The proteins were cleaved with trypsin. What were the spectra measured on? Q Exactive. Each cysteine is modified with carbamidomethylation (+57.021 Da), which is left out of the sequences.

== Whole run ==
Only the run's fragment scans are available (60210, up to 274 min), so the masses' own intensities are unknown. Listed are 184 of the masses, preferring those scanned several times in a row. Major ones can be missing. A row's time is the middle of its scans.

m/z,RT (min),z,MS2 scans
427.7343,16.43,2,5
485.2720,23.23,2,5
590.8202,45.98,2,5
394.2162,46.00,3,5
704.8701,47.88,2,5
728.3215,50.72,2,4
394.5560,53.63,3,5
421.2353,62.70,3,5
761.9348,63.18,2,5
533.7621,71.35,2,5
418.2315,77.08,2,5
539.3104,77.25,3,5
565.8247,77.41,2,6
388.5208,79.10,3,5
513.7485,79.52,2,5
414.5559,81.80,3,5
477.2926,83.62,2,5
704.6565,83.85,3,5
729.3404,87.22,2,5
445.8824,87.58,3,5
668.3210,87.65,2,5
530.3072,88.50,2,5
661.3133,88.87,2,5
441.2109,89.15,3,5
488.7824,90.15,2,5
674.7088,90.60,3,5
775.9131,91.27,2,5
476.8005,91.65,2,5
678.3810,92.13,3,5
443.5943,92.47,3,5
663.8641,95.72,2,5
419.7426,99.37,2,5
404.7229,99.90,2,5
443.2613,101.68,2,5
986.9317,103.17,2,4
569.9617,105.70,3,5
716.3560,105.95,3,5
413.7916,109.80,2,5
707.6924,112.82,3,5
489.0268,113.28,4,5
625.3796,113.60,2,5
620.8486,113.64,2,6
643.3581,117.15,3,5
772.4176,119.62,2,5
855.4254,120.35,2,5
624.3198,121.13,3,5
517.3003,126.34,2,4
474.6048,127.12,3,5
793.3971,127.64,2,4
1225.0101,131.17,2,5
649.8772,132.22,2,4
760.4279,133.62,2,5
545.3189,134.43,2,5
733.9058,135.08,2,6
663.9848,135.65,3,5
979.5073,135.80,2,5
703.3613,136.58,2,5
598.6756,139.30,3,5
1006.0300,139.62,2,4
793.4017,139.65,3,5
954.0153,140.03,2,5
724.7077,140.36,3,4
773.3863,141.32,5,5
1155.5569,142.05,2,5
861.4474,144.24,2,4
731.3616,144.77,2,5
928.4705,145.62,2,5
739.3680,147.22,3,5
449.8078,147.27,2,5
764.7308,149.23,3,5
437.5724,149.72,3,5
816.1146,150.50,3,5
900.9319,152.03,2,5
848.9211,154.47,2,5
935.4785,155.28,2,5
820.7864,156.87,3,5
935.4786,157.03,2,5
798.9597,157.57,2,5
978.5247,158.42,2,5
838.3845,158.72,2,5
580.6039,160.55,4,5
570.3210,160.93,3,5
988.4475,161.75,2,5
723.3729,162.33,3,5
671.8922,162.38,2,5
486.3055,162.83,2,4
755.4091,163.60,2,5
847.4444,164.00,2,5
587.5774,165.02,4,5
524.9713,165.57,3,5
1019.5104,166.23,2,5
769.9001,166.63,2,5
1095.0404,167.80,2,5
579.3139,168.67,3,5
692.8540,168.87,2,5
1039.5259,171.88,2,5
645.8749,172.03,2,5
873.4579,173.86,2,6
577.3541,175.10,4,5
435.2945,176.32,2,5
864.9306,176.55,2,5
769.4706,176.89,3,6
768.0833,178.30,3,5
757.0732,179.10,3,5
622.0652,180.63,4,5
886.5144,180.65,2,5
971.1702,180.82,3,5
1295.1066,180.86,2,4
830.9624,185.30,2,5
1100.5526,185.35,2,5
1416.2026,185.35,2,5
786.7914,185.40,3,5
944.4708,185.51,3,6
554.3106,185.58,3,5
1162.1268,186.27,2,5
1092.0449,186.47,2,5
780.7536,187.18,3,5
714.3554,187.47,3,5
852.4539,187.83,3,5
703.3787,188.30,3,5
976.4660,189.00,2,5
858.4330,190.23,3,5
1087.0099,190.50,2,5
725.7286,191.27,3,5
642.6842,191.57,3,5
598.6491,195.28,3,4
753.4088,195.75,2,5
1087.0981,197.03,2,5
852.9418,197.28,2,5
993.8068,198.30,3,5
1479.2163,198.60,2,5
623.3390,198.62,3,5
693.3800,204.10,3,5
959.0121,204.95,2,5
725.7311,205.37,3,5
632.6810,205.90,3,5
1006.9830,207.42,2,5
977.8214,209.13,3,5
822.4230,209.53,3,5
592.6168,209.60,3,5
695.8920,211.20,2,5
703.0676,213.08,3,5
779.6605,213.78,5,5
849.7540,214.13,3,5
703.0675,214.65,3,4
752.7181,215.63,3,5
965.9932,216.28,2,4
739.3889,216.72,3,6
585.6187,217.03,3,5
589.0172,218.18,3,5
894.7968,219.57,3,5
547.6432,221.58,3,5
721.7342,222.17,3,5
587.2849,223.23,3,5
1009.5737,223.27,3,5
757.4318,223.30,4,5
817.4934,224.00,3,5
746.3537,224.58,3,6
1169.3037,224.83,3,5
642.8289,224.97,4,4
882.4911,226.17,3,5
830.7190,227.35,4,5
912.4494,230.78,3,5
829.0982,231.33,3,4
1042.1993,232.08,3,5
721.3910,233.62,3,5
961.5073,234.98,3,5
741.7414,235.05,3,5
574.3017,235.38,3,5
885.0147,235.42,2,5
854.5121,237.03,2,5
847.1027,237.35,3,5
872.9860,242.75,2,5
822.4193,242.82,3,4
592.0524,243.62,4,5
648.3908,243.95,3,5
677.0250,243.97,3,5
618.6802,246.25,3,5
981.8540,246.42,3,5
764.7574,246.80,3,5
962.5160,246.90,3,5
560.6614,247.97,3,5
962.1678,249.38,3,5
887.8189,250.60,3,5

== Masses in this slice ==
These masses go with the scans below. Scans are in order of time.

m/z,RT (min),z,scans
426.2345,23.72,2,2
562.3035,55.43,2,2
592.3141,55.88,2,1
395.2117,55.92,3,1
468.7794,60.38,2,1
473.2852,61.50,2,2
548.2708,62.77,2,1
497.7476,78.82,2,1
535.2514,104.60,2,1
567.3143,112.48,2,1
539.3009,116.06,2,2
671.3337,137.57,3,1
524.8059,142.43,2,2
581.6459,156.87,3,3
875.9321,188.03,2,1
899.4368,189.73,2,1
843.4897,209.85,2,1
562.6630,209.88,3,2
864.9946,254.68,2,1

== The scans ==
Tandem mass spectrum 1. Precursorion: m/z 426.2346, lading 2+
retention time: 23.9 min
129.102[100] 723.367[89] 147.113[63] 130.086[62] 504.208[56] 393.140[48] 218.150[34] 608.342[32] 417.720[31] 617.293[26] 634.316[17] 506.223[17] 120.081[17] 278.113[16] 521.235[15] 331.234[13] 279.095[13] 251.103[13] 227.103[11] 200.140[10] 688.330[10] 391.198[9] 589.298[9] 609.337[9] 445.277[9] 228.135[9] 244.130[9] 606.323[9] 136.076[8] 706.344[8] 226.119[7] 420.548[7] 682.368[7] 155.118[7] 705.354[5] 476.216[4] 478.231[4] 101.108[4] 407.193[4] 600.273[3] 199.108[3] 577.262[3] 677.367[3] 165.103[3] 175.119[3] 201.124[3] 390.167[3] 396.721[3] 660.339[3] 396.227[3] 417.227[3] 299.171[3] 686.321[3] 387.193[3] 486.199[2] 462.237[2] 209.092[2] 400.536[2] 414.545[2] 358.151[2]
Assigned peaks: y1 at 147.113 | y2 at 218.150 | y3 at 331.234 | y4 at 445.277 | y5 at 608.342 | y6 at 723.367 | b2 at 244.130 | b3 at 407.193 | b4 at 521.235 | b5 at 634.316 | b6 at 705.354 | y1-H2O at 129.102 | y1-NH3 at 130.086 | y2-H2O at 200.140 | y2-NH3 at 201.124 | y6-NH3 at 706.344 | b2-H2O at 226.119 | b2-NH3 at 227.103 | b3-NH3 at 390.167 | b4-NH3 at 504.208 | b5-NH3 at 617.293 | b6-NH3 at 688.330 | a1 at 101.108 | a5 at 606.323 | a6 at 677.367 | prec-H2O++ at 417.227 | prec-NH3++ at 417.720 | int. NL at 228.135 | int. YN at 278.113 | int. NLA at 299.171 | int. YNL at 391.198 | int. DYN at 393.140 | int. YNLA at 462.237 | int. DYNL at 506.223 | immonium Y at 136.076
Ranking: {"KDYNLAK": "almost certain"}

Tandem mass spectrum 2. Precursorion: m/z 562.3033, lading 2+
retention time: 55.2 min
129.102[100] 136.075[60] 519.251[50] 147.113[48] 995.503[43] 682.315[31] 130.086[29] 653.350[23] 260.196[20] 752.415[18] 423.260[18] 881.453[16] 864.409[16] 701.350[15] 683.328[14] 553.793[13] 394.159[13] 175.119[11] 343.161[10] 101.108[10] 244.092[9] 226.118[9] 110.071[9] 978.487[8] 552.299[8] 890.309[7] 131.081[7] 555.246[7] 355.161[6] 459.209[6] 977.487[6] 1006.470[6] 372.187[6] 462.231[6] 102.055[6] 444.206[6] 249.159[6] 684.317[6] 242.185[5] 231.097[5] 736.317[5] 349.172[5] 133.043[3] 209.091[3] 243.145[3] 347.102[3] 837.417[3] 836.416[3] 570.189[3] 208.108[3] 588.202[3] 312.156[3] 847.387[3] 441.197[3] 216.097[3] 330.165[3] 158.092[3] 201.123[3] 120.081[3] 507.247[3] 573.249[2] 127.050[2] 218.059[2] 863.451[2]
Assigned peaks: y1 at 147.113 | y2 at 260.196 | y3 at 423.260 | y4 at 552.299 | y5 at 653.350 | y6 at 752.415 | y7 at 881.453 | y8 at 995.503 | b2 at 243.145 | b3 at 372.187 | b6 at 701.350 | b7 at 864.409 | b8 at 977.487 | y1-H2O at 129.102 | y1-NH3 at 130.086 | y2-H2O at 242.185 | y7-H2O at 863.451 | b2-NH3 at 226.118 | b3-NH3 at 355.161 | b6-H2O at 683.328 | b6-NH3 at 684.317 | b7-NH3 at 847.387 | a1 at 101.108 | a7 at 836.416 | prec-NH3++ at 553.793 | int. VT at 201.123 | int. NE-CO at 216.097 | int. TE at 231.097 | int. NE at 244.092 | int. EVT-H2O at 312.156 | int. EVT at 330.165 | int. NEV at 343.161 | int. TEY at 394.159 | int. NEVT at 444.206 | int. EVTE at 459.209 | int. TEYL at 507.247 | immonium E at 102.055 | immonium Y at 136.075 | a7 isotope at 837.417
Ranking: {"KNEVTEYLK": "almost certain"}

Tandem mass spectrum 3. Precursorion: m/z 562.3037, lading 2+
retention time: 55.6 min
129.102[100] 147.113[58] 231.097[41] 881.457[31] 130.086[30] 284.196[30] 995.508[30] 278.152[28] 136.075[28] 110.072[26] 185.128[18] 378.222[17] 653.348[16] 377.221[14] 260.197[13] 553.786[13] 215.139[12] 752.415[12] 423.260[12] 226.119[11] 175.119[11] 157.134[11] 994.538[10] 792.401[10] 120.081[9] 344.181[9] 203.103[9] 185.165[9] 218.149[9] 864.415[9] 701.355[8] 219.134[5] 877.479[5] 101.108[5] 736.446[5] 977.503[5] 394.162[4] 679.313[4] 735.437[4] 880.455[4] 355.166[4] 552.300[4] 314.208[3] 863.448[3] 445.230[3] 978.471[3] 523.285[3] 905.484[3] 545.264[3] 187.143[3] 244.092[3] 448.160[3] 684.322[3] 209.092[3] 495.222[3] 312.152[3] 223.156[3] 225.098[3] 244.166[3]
The same precursor as scan 2 and at about the same time. Shared peaks include scan 2's y1, y2, y3, y4, y5, y6, y7 and y8.
Assigned peaks: y1 at 147.113 | y2 at 260.197 | y3 at 423.260 | y4 at 552.300 | y5 at 653.348 | y6 at 752.415 | y7 at 881.457 | y8 at 995.508 | b6 at 701.355 | b7 at 864.415 | b8 at 977.503 | y1-H2O at 129.102 | y1-NH3 at 130.086 | y7-H2O at 863.448 | y8-NH3 at 978.471 | b2-NH3 at 226.119 | b3-NH3 at 355.166 | b6-NH3 at 684.322 | a1 at 101.108 | prec-NH3++ at 553.786 | int. TEY at 394.162 | immonium Y at 136.075
Ranking: {"KNEVTEYLK": "almost certain"}

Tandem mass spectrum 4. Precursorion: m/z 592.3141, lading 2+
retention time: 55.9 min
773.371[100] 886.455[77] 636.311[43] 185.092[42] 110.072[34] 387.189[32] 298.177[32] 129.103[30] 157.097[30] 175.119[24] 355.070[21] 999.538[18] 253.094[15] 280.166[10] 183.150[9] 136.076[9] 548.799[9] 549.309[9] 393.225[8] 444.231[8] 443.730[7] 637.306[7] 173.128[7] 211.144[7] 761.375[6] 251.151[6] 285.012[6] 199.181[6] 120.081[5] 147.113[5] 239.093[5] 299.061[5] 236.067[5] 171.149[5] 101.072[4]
Assigned peaks: y1 at 175.119 | y3 at 393.225 | y5 at 636.311 | y6 at 773.371 | y6++ at 387.189 | y7 at 886.455 | y7++ at 443.730 | y8 at 999.538 | y9++ at 548.799 | b2 at 185.092 | b3 at 298.177 | b3-H2O at 280.166 | a2 at 157.097 | int. PI-CO at 183.150 | int. PI at 211.144 | int. LH at 251.151 | immonium H at 110.072 | immonium F at 120.081 | y7++ isotope at 444.231
Ranking: {"SPILHNEAFR": "almost certain"}

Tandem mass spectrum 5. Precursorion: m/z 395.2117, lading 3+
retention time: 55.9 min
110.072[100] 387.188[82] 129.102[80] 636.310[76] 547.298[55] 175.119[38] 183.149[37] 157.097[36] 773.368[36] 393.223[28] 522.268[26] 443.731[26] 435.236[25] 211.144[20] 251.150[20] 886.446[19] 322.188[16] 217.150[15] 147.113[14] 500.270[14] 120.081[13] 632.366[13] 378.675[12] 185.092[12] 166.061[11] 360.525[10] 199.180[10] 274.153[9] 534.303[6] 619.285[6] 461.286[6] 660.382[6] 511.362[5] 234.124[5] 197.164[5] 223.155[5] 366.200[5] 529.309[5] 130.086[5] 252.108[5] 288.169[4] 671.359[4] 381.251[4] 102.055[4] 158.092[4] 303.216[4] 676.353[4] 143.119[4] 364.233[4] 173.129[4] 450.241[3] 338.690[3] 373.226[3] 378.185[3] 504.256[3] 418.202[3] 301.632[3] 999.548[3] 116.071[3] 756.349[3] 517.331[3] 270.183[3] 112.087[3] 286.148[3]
Same neutral mass as scan 4, at another charge and at about the same time. The peaks in common include scan 4's y1, y3, y5, y6, y6++, y7, y7++ and y8.
Assigned peaks: y1 at 175.119 | y2 at 322.188 | y3 at 393.223 | y4 at 522.268 | y5 at 636.310 | y6 at 773.368 | y6++ at 387.188 | y7 at 886.446 | y7++ at 443.731 | y8 at 999.548 | y8++ at 500.270 | y9+++ at 366.200 | b2 at 185.092 | y1-NH3 at 158.092 | y4-H2O at 504.256 | y5-NH3 at 619.285 | y6-NH3 at 756.349 | y6-H2O++ at 378.185 | y6-NH3++ at 378.675 | a2 at 157.097 | a3 at 270.183 | int. PI-CO at 183.149 | int. PI at 211.144 | int. LH-CO at 223.155 | int. LH at 251.150 | int. HN at 252.108 | int. ILH at 364.233 | int. PILH at 461.286 | immonium E at 102.055 | immonium H at 110.072 | immonium R-NH3 at 112.087 | immonium F at 120.081
Ranking: {"SPILHNEAFR": "almost certain"}
Likely co-fragmented peptide: KAVVIHVPYR, 3+, precursor 394.58. Ions: y3 at 435.236 | b5 at 511.362 | y4 at 534.303 | y5 at 671.359

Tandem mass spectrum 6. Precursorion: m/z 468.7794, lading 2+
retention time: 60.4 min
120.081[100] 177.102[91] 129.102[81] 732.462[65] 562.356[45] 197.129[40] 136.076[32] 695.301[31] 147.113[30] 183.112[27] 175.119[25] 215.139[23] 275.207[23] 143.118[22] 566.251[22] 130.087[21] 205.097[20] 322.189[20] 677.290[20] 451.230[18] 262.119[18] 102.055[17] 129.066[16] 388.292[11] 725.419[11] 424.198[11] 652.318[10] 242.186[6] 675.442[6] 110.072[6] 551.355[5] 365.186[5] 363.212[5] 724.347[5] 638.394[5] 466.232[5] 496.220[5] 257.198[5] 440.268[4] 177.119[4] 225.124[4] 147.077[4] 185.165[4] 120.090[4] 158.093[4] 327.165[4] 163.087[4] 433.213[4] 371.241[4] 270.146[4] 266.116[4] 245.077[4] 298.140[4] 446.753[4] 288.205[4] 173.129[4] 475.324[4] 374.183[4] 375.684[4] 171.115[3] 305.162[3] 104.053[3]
Assigned peaks: y1 at 147.113 | y2 at 275.207 | y3 at 388.292 | y4 at 475.324 | y5 at 562.356 | y6 at 675.442 | y7 at 732.462 | y8++ at 440.268 | b2 at 205.097 | b3 at 262.119 | y1-H2O at 129.102 | y1-NH3 at 130.087 | y2-H2O at 257.198 | a2 at 177.102 | int. LK at 242.186 | immonium F at 120.081
Ranking: {"GFGISSLKK": "almost certain"}

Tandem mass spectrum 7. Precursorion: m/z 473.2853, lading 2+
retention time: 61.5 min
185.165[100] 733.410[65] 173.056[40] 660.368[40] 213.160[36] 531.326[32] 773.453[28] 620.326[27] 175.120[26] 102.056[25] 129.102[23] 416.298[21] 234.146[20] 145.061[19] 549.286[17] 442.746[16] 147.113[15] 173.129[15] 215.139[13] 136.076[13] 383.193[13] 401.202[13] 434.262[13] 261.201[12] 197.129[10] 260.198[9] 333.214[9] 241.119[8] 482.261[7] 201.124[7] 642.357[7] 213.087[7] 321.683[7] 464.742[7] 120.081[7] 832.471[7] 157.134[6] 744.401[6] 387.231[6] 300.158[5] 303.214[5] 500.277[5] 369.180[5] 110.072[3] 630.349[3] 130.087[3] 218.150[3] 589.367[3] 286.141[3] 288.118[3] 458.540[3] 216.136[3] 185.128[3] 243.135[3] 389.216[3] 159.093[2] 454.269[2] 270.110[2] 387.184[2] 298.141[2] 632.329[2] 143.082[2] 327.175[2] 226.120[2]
Assigned peaks: y1 at 147.113 | y2 at 234.146 | y3 at 333.214 | y4 at 434.262 | y5 at 549.286 | y6 at 620.326 | y7 at 733.410 | y8 at 832.471 | b2 at 213.160 | y1-H2O at 129.102 | y1-NH3 at 130.087 | y2-H2O at 216.136 | a2 at 185.165 | int. ADT-H2O at 270.110 | int. ADT at 288.118 | int. LAD at 300.158 | int. LADT at 401.202
Ranking: {"LVLADTVSK": "almost certain"}

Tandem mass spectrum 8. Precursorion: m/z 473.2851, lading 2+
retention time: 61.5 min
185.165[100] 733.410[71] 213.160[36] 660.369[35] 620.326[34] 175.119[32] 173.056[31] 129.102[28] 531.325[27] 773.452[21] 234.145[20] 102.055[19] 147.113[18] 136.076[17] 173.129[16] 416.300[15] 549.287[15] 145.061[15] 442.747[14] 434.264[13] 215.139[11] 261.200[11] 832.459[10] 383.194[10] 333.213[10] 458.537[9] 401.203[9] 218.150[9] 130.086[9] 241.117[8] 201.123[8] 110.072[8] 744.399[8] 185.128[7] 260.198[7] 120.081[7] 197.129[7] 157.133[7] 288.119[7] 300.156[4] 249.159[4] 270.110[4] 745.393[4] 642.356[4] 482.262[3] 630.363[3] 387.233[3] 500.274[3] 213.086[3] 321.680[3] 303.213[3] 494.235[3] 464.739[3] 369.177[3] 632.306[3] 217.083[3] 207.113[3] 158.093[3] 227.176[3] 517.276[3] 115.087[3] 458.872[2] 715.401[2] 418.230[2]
Same precursor as scan 7 and at about the same time. Shared peaks include that scan's b2, y1, y2, y3, y4, y5, y6 and y7.
Assigned peaks: y1 at 147.113 | y2 at 234.145 | y3 at 333.213 | y4 at 434.264 | y5 at 549.287 | y6 at 620.326 | y7 at 733.410 | b2 at 213.160 | y1-H2O at 129.102 | y1-NH3 at 130.086 | y7-H2O at 715.401 | a2 at 185.165 | int. LA-CO at 157.133 | int. TV-CO at 173.129 | int. LA at 185.128 | int. TV at 201.123 | int. DT at 217.083 | int. ADT-H2O at 270.110 | int. ADT at 288.119 | int. LAD at 300.156 | int. LADT at 401.203
Ranking: {"LVLADTVSK": "almost certain"}

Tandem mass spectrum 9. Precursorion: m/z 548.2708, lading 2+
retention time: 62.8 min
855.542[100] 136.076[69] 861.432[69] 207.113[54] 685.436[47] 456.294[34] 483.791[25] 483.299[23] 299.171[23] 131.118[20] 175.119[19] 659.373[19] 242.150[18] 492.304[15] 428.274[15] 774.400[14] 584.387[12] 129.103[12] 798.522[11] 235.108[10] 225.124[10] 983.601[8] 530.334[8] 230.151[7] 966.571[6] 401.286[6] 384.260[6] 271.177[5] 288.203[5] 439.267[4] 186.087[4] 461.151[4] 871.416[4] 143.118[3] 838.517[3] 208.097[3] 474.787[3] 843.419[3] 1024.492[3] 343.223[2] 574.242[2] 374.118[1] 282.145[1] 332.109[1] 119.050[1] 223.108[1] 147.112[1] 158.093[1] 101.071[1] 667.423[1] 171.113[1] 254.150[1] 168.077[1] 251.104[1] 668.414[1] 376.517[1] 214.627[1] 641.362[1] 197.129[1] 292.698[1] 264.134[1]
Assigned peaks: no ion series assigned
Ranking: unassigned

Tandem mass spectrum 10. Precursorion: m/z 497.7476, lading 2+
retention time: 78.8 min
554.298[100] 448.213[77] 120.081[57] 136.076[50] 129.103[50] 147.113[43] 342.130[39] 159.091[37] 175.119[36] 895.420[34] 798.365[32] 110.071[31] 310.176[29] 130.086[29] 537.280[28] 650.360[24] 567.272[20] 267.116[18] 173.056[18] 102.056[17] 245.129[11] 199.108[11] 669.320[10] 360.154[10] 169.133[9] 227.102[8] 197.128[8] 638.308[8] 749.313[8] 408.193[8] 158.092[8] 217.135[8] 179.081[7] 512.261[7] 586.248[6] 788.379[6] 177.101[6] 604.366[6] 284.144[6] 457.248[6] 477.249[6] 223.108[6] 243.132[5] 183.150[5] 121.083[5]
Assigned peaks: y1 at 147.113 | y2 at 310.176 | y3 at 457.248 | y4 at 554.298 | y5 at 669.320 | y6 at 798.365 | y7 at 895.420 | y7++ at 448.213 | b2 at 197.128 | y1-H2O at 129.103 | y1-NH3 at 130.086 | a2 at 169.133 | int. PE-CO at 199.108 | int. PF-CO at 217.135 | int. PE at 227.102 | int. PF at 245.129 | int. PED at 342.130 | int. DPF at 360.154 | int. PFY at 408.193 | int. PEDPF at 586.248 | int. PEDPFY at 749.313 | immonium E at 102.056 | immonium F at 120.081 | immonium Y at 136.076 | immonium F isotope at 121.083
Ranking: {"VPEDPFYK": "almost certain"}

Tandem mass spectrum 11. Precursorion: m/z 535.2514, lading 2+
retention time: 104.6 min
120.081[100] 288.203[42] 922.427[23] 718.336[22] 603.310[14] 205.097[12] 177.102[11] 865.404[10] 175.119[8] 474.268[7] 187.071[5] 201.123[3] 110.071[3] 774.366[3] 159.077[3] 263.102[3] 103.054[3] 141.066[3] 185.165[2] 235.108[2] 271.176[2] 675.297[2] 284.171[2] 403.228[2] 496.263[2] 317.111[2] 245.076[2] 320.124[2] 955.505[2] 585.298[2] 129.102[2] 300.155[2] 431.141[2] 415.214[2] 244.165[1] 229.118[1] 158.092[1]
Assigned peaks: y1 at 175.119 | y2 at 288.203 | y3 at 403.228 | y4 at 474.268 | y5 at 603.310 | y6 at 718.336 | y7 at 865.404 | y8 at 922.427 | b2 at 205.097 | y1-NH3 at 158.092 | y2-NH3 at 271.176 | y5-H2O at 585.298 | a2 at 177.102 | int. AD-CO at 159.077 | int. AD at 187.071 | int. DI-CO at 201.123 | int. DI at 229.118 | int. FD-CO at 235.108 | int. DE at 245.076 | int. FD at 263.102 | int. ADI at 300.155 | int. GFD at 320.124 | int. DEAD at 431.141 | immonium F at 120.081
Ranking: {"FGFDEADIR": "almost certain"}

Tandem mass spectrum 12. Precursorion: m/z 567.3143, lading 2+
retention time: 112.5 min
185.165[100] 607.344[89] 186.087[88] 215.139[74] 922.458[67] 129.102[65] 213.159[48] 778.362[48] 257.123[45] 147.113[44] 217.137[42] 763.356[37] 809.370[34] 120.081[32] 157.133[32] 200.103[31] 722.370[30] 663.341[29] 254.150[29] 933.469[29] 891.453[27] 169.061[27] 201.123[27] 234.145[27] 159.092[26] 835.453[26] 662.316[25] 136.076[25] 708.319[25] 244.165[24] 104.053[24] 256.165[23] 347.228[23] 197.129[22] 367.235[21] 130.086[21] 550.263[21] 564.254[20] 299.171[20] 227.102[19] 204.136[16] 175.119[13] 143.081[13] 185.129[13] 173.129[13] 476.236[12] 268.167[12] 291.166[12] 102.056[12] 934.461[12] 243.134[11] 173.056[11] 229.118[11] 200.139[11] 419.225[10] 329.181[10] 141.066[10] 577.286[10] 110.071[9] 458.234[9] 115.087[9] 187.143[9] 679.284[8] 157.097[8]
Assigned peaks: y1 at 147.113 | y3 at 347.228 | y5 at 607.344 | y6 at 722.370 | y7 at 835.453 | b2 at 186.087 | b3 at 299.171 | y1-H2O at 129.102 | y1-NH3 at 130.086 | b2-NH3 at 169.061 | immonium Y at 136.076
Ranking: {"ANLLDPYSIK": "highly likely"}
Likely co-fragmented peptide: LVLTMDDLSK, 2+, precursor 567.81. Ions: b2 at 213.159 | y2 at 234.145 | y5 at 577.286 | y6 at 708.319 | y7 at 809.370 | y8 at 922.458

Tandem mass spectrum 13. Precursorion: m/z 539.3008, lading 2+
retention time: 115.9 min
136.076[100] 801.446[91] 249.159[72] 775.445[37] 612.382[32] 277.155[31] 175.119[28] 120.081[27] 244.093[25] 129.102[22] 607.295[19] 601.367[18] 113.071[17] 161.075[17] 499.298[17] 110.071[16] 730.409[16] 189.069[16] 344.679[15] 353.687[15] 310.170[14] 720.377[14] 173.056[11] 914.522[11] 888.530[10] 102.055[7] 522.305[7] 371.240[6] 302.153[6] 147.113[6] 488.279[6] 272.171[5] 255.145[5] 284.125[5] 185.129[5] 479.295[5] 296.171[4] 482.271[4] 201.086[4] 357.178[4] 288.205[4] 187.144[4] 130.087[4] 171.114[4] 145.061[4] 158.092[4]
Assigned peaks: y1 at 175.119 | y4 at 488.279 | y5 at 601.367 | y6 at 730.409 | y7 at 801.446 | y8 at 914.522 | b2 at 277.155 | y1-NH3 at 158.092 | a2 at 249.159 | int. LA at 185.129 | int. AE at 201.086 | immonium E at 102.055 | immonium Y at 136.076
Ranking: {"YLAELLAER": "almost certain"}

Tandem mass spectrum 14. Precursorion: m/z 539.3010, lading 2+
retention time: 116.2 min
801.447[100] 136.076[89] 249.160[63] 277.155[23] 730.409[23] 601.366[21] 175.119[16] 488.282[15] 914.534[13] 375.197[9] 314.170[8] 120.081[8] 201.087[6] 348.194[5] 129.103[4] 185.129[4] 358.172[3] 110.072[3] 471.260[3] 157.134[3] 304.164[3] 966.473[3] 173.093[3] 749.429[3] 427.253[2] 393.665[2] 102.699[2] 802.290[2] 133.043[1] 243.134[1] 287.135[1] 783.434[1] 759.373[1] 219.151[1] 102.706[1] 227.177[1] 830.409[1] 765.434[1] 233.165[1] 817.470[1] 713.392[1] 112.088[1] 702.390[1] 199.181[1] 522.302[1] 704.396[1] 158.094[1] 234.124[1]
Same precursor as scan 13 and at about the same time. The peaks in common include scan 13's b2, y1, y4, y5, y6, y7 and y8.
Assigned peaks: y1 at 175.119 | y2 at 304.164 | y3 at 375.197 | y4 at 488.282 | y5 at 601.366 | y6 at 730.409 | y7 at 801.447 | y8 at 914.534 | b2 at 277.155 | b3 at 348.194 | y1-NH3 at 158.094 | y2-NH3 at 287.135 | y3-NH3 at 358.172 | y4-NH3 at 471.260 | y7-H2O at 783.434 | a2 at 249.160 | int. LA-CO at 157.134 | int. AE-CO at 173.093 | int. LA at 185.129 | int. LL-CO at 199.181 | int. AE at 201.087 | int. LL at 227.177 | int. EL at 243.134 | int. LAE at 314.170 | int. LAEL at 427.253 | immonium R-NH3 at 112.088 | immonium Y at 136.076
Ranking: {"YLAELLAER": "almost certain"}

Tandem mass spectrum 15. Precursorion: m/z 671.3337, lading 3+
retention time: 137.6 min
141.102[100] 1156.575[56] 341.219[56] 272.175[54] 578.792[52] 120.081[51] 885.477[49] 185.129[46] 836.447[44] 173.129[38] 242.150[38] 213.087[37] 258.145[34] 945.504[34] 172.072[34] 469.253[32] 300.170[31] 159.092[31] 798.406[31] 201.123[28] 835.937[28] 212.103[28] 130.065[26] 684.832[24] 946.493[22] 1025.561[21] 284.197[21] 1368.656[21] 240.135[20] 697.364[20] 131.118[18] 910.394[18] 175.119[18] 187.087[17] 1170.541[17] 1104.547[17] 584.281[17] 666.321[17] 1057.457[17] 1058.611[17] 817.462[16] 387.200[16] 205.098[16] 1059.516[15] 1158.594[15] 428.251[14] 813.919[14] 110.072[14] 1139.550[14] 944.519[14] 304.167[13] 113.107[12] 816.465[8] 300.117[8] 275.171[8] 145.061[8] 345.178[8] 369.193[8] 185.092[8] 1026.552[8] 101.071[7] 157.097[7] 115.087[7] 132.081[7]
Assigned peaks: y2 at 275.171 | y4 at 469.253 | y5 at 584.281 | y6 at 697.364 | y7 at 798.406 | y9 at 1059.516 | y10 at 1156.575 | y10++ at 578.792 | y12 at 1368.656 | y12++ at 684.832 | b2 at 300.170 | b3 at 387.200 | y2-NH3 at 258.145 | y10-NH3 at 1139.550 | b3-H2O at 369.193 | a2 at 272.175 | int. SPD at 300.117 | int. SLGS at 345.178 | immonium Q at 101.071 | immonium H at 110.072 | immonium F at 120.081 | immonium W at 159.092
Ranking: {"IWSLGSPDPNFTLDGHQK": "almost certain"}
Likely co-fragmented peptide: IAVIQFQISPPK, 2+, precursor 670.90. Ions: b2 at 185.129 | b3 at 284.197 | y3 at 341.219 | y4 at 428.251 | y7 at 816.465 | y8 at 944.519

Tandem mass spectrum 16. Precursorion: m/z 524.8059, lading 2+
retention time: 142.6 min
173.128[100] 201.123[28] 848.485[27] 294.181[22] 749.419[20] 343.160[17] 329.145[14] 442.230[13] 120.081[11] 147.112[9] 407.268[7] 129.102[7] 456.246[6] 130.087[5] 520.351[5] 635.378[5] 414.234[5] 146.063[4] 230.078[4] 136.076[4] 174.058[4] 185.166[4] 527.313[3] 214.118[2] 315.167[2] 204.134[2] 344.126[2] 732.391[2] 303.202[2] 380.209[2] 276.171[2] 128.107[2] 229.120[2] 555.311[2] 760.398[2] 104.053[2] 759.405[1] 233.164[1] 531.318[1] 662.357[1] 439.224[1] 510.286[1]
Assigned peaks: y1 at 147.112 | y2 at 294.181 | y3 at 407.268 | y4 at 520.351 | y5 at 635.378 | y6 at 749.419 | y7 at 848.485 | b2 at 201.123 | b4 at 414.234 | y1-H2O at 129.102 | y1-NH3 at 130.087 | y2-H2O at 276.171 | y6-NH3 at 732.391 | a2 at 173.128 | int. VN at 214.118 | int. DL at 229.120 | int. ND at 230.078 | int. VND at 329.145 | int. NDL at 343.160 | int. LVND at 442.230 | int. NDLI at 456.246 | immonium F at 120.081
Ranking: {"SLVNDLIFK": "almost certain"}

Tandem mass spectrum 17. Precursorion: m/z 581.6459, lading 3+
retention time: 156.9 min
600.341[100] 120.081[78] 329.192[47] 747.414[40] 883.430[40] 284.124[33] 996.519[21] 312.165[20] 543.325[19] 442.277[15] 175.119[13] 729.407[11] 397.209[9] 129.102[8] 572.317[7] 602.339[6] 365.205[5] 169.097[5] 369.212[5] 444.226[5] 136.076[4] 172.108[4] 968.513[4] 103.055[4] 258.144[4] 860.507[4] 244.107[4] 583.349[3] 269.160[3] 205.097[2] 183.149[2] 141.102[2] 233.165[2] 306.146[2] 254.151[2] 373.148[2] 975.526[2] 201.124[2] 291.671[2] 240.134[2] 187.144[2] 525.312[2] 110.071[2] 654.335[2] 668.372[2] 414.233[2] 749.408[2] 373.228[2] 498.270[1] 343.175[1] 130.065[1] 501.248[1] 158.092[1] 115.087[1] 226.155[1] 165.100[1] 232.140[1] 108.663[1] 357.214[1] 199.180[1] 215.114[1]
Assigned peaks: y1 at 175.119 | y2 at 232.140 | y3 at 329.192 | y3++ at 165.100 | y4 at 442.277 | y5 at 543.325 | y6 at 600.341 | y7 at 747.414 | y8 at 860.507 | y9 at 975.526 | y11++ at 572.317 | b2 at 258.144 | b3 at 444.226 | b4 at 501.248 | b8 at 883.430 | b9 at 996.519 | y1-NH3 at 158.092 | y2-NH3 at 215.114 | y3-NH3 at 312.165 | y5-H2O at 525.312 | y6-H2O++ at 291.671 | y7-H2O at 729.407 | y7-H2O++ at 365.205 | b2-H2O at 240.134 | a9 at 968.513 | int. PA-CO at 141.102 | int. PA at 169.097 | int. FG at 205.097 | int. WG at 244.107 | int. GVP at 254.151 | int. PAD at 284.124 | int. FGT at 306.146 | int. WGV at 343.175 | int. GTLP at 369.212 | int. EWG at 373.148 | int. PADL at 397.209 | immonium F at 120.081
Ranking: {"KEWGVPADLFGTLPGR": "almost certain"}

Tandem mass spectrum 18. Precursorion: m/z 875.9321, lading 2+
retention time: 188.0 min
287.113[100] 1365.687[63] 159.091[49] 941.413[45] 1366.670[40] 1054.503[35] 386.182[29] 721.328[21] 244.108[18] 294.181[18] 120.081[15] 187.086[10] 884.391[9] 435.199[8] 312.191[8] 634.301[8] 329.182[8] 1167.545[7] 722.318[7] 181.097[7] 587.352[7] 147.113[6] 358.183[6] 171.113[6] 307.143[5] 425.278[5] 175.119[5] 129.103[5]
Assigned peaks: no ion series assigned
Ranking: no peptide assigned

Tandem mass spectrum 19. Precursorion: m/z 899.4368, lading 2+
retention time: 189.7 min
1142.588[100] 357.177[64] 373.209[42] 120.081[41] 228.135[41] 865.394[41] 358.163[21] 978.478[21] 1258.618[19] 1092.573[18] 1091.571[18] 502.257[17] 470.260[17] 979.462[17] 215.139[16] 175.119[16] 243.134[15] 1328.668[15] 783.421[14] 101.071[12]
Assigned peaks: y3 at 373.209 | y4 at 502.257 | y7 at 865.394 | y8 at 978.478 | y9 at 1091.571 | b2 at 243.134 | b3 at 358.163 | a2 at 215.139 | immonium F at 120.081 | y9 isotope at 1092.573
Ranking: {"LEDFMALLAYEEPEK": "almost certain"}

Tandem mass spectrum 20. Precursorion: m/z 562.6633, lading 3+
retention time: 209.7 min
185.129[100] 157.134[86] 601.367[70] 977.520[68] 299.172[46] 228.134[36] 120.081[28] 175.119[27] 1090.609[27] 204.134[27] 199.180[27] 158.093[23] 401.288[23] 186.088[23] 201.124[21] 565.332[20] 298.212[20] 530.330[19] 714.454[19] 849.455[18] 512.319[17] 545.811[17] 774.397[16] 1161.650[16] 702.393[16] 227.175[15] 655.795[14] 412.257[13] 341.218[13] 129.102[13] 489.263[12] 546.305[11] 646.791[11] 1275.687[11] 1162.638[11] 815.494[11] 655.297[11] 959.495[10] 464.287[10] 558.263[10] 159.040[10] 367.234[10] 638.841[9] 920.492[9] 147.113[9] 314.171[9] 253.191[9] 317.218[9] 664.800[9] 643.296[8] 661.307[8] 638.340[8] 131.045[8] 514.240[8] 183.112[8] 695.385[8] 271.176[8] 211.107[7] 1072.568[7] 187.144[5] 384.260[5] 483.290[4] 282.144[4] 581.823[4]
Assigned peaks: y1 at 147.113 | y2 at 204.134 | y3 at 317.218 | y4 at 464.287 | y5 at 565.332 | y6 at 702.393 | y7 at 849.455 | y8 at 920.492 | y9 at 977.520 | y9++ at 489.263 | y10 at 1090.609 | y10++ at 545.811 | y11 at 1161.650 | y12 at 1275.687 | y12++ at 638.340 | b2 at 185.129 | b3 at 298.212 | y1-H2O at 129.102 | y9-H2O at 959.495 | a2 at 157.134 | int. NA-CO at 158.093 | int. NA at 186.088 | int. IL-CO at 199.180 | int. IL at 227.175 | int. LN at 228.134 | int. LNA at 299.172 | int. ILN at 341.218 | int. AILN at 412.257 | immonium F at 120.081 | y12++ isotope at 638.841
Ranking: {"IAILNALGAFHTFLGK": "almost certain"}

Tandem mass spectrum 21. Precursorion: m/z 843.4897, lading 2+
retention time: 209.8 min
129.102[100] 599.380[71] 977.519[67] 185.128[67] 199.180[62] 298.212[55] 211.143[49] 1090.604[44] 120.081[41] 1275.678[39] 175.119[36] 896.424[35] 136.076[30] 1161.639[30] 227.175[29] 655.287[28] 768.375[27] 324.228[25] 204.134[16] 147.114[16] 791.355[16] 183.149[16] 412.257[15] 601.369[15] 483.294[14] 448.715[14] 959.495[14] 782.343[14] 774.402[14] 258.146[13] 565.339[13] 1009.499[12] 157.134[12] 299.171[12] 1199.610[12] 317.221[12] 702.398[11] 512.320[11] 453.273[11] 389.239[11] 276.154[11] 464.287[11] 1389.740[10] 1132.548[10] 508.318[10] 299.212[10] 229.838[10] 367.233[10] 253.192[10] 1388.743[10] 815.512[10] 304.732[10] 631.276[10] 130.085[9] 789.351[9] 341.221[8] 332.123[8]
Same neutral mass as scan 20, at another charge and at about the same time. Recurring here: that scan's y3, y4, y5, y6, y9, y10, y11 and y12.
Assigned peaks: y1 at 147.114 | y2 at 204.134 | y3 at 317.221 | y4 at 464.287 | y5 at 565.339 | y6 at 702.398 | y9 at 977.519 | y10 at 1090.604 | y11 at 1161.639 | y12 at 1275.678 | b2 at 185.128 | b3 at 298.212 | y1-H2O at 129.102 | y1-NH3 at 130.085 | y9-H2O at 959.495 | b5-NH3 at 508.318 | a2 at 157.134 | int. LNA at 299.171 | int. ILN at 341.221 | int. AILN at 412.257 | immonium F at 120.081
Ranking: {"IAILNALGAFHTFLGK": "almost certain"}

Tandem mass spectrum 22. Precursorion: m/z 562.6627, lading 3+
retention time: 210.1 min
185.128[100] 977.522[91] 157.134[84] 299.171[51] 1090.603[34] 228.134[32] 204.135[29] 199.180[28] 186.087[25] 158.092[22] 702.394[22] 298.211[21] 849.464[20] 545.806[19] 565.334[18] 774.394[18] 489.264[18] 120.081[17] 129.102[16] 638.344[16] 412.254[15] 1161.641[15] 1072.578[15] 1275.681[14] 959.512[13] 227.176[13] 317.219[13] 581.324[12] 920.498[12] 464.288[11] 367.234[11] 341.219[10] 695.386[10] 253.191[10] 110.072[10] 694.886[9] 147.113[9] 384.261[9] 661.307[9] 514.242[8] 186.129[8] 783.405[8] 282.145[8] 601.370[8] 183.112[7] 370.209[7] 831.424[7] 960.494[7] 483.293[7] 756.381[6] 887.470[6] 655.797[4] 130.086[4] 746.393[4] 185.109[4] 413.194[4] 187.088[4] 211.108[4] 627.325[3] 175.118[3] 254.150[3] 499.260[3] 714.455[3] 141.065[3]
Same neutral mass as scan 21, in a different charge state and at about the same time. Recurring here: that scan's y3, y4, y5, y6, y9, y10, y11 and y12.
Assigned peaks: y1 at 147.113 | y2 at 204.135 | y3 at 317.219 | y4 at 464.288 | y5 at 565.334 | y6 at 702.394 | y7 at 849.464 | y8 at 920.498 | y9 at 977.522 | y9++ at 489.264 | y10 at 1090.603 | y10++ at 545.806 | y11 at 1161.641 | y11++ at 581.324 | y12 at 1275.681 | y12++ at 638.344 | y13++ at 694.886 | b2 at 185.128 | b3 at 298.211 | y1-H2O at 129.102 | y1-NH3 at 130.086 | y9-H2O at 959.512 | y9-NH3 at 960.494 | a2 at 157.134 | int. NA-CO at 158.092 | int. NA at 186.087 | int. IL-CO at 199.180 | int. IL at 227.176 | int. LN at 228.134 | int. LNA at 299.171 | int. ILN at 341.219 | int. AILN at 412.254 | int. GAFH at 413.194 | immonium H at 110.072 | immonium F at 120.081 | y13++ isotope at 695.386
Ranking: {"IAILNALGAFHTFLGK": "almost certain"}

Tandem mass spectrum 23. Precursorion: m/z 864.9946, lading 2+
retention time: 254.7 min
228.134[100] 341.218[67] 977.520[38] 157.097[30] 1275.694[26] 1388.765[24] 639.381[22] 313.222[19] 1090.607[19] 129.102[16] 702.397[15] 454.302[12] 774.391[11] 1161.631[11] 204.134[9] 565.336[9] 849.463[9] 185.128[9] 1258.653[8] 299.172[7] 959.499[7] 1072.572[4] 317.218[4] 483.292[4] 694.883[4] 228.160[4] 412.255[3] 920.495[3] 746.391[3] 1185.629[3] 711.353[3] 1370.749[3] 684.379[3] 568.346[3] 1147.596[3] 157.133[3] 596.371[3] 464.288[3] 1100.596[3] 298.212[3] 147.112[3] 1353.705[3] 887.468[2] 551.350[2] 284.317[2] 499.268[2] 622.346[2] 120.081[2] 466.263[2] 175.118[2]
Compared with scan 20, the neutral mass is about 43.01 Da heavier. Shared peaks include scan 20's y5, y6, y7, y8, y9, y10, y11 and y12. Moved by the same mass: scan 20's b2 to 228.134, b3 to 341.218.
Assigned peaks: y1 at 147.112 | y2 at 204.134 | y3 at 317.218 | y4 at 464.288 | y5 at 565.336 | y6 at 702.397 | y7 at 849.463 | y8 at 920.495 | y9 at 977.520 | y10 at 1090.607 | y11 at 1161.631 | y12 at 1275.694 | y13 at 1388.765 | y13++ at 694.883 | b1 at 157.097 | b2 at 228.134 | b3 at 341.218 | b4 at 454.302 | b5 at 568.346 | b6 at 639.381 | y6-H2O at 684.379 | y9-H2O at 959.499 | y12-NH3 at 1258.653 | y13-H2O at 1370.749 | b6-NH3 at 622.346 | a1 at 129.102 | a3 at 313.222 | int. AI-CO at 157.133 | int. AI at 185.128 | int. AIL at 298.212 | int. LNA at 299.172 | int. AILN at 412.255 | int. HTFL at 499.268 | immonium F at 120.081
Ranking: {"[Carbamyl]-IAILNALGAFHTFLGK": "highly likely"}

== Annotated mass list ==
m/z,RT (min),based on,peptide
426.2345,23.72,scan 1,KDYNLAK
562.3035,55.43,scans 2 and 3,KNEVTEYLK
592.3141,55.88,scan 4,SPILHNEAFR
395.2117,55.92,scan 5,SPILHNEAFR
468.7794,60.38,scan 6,GFGISSLKK
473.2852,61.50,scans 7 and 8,LVLADTVSK
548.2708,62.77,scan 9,unknown
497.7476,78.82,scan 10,VPEDPFYK
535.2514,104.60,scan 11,FGFDEADIR
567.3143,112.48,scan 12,ANLLDPYSIK
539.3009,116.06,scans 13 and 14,YLAELLAER
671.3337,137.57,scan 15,IWSLGSPDPNFTLDGHQK
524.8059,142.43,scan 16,SLVNDLIFK
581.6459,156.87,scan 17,KEWGVPADLFGTLPGR
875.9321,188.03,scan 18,unknown
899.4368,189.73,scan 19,LEDFMALLAYEEPEK
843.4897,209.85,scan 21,IAILNALGAFHTFLGK
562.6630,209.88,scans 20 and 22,IAILNALGAFHTFLGK
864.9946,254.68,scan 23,[Carbamyl]-IAILNALGAFHTFLGK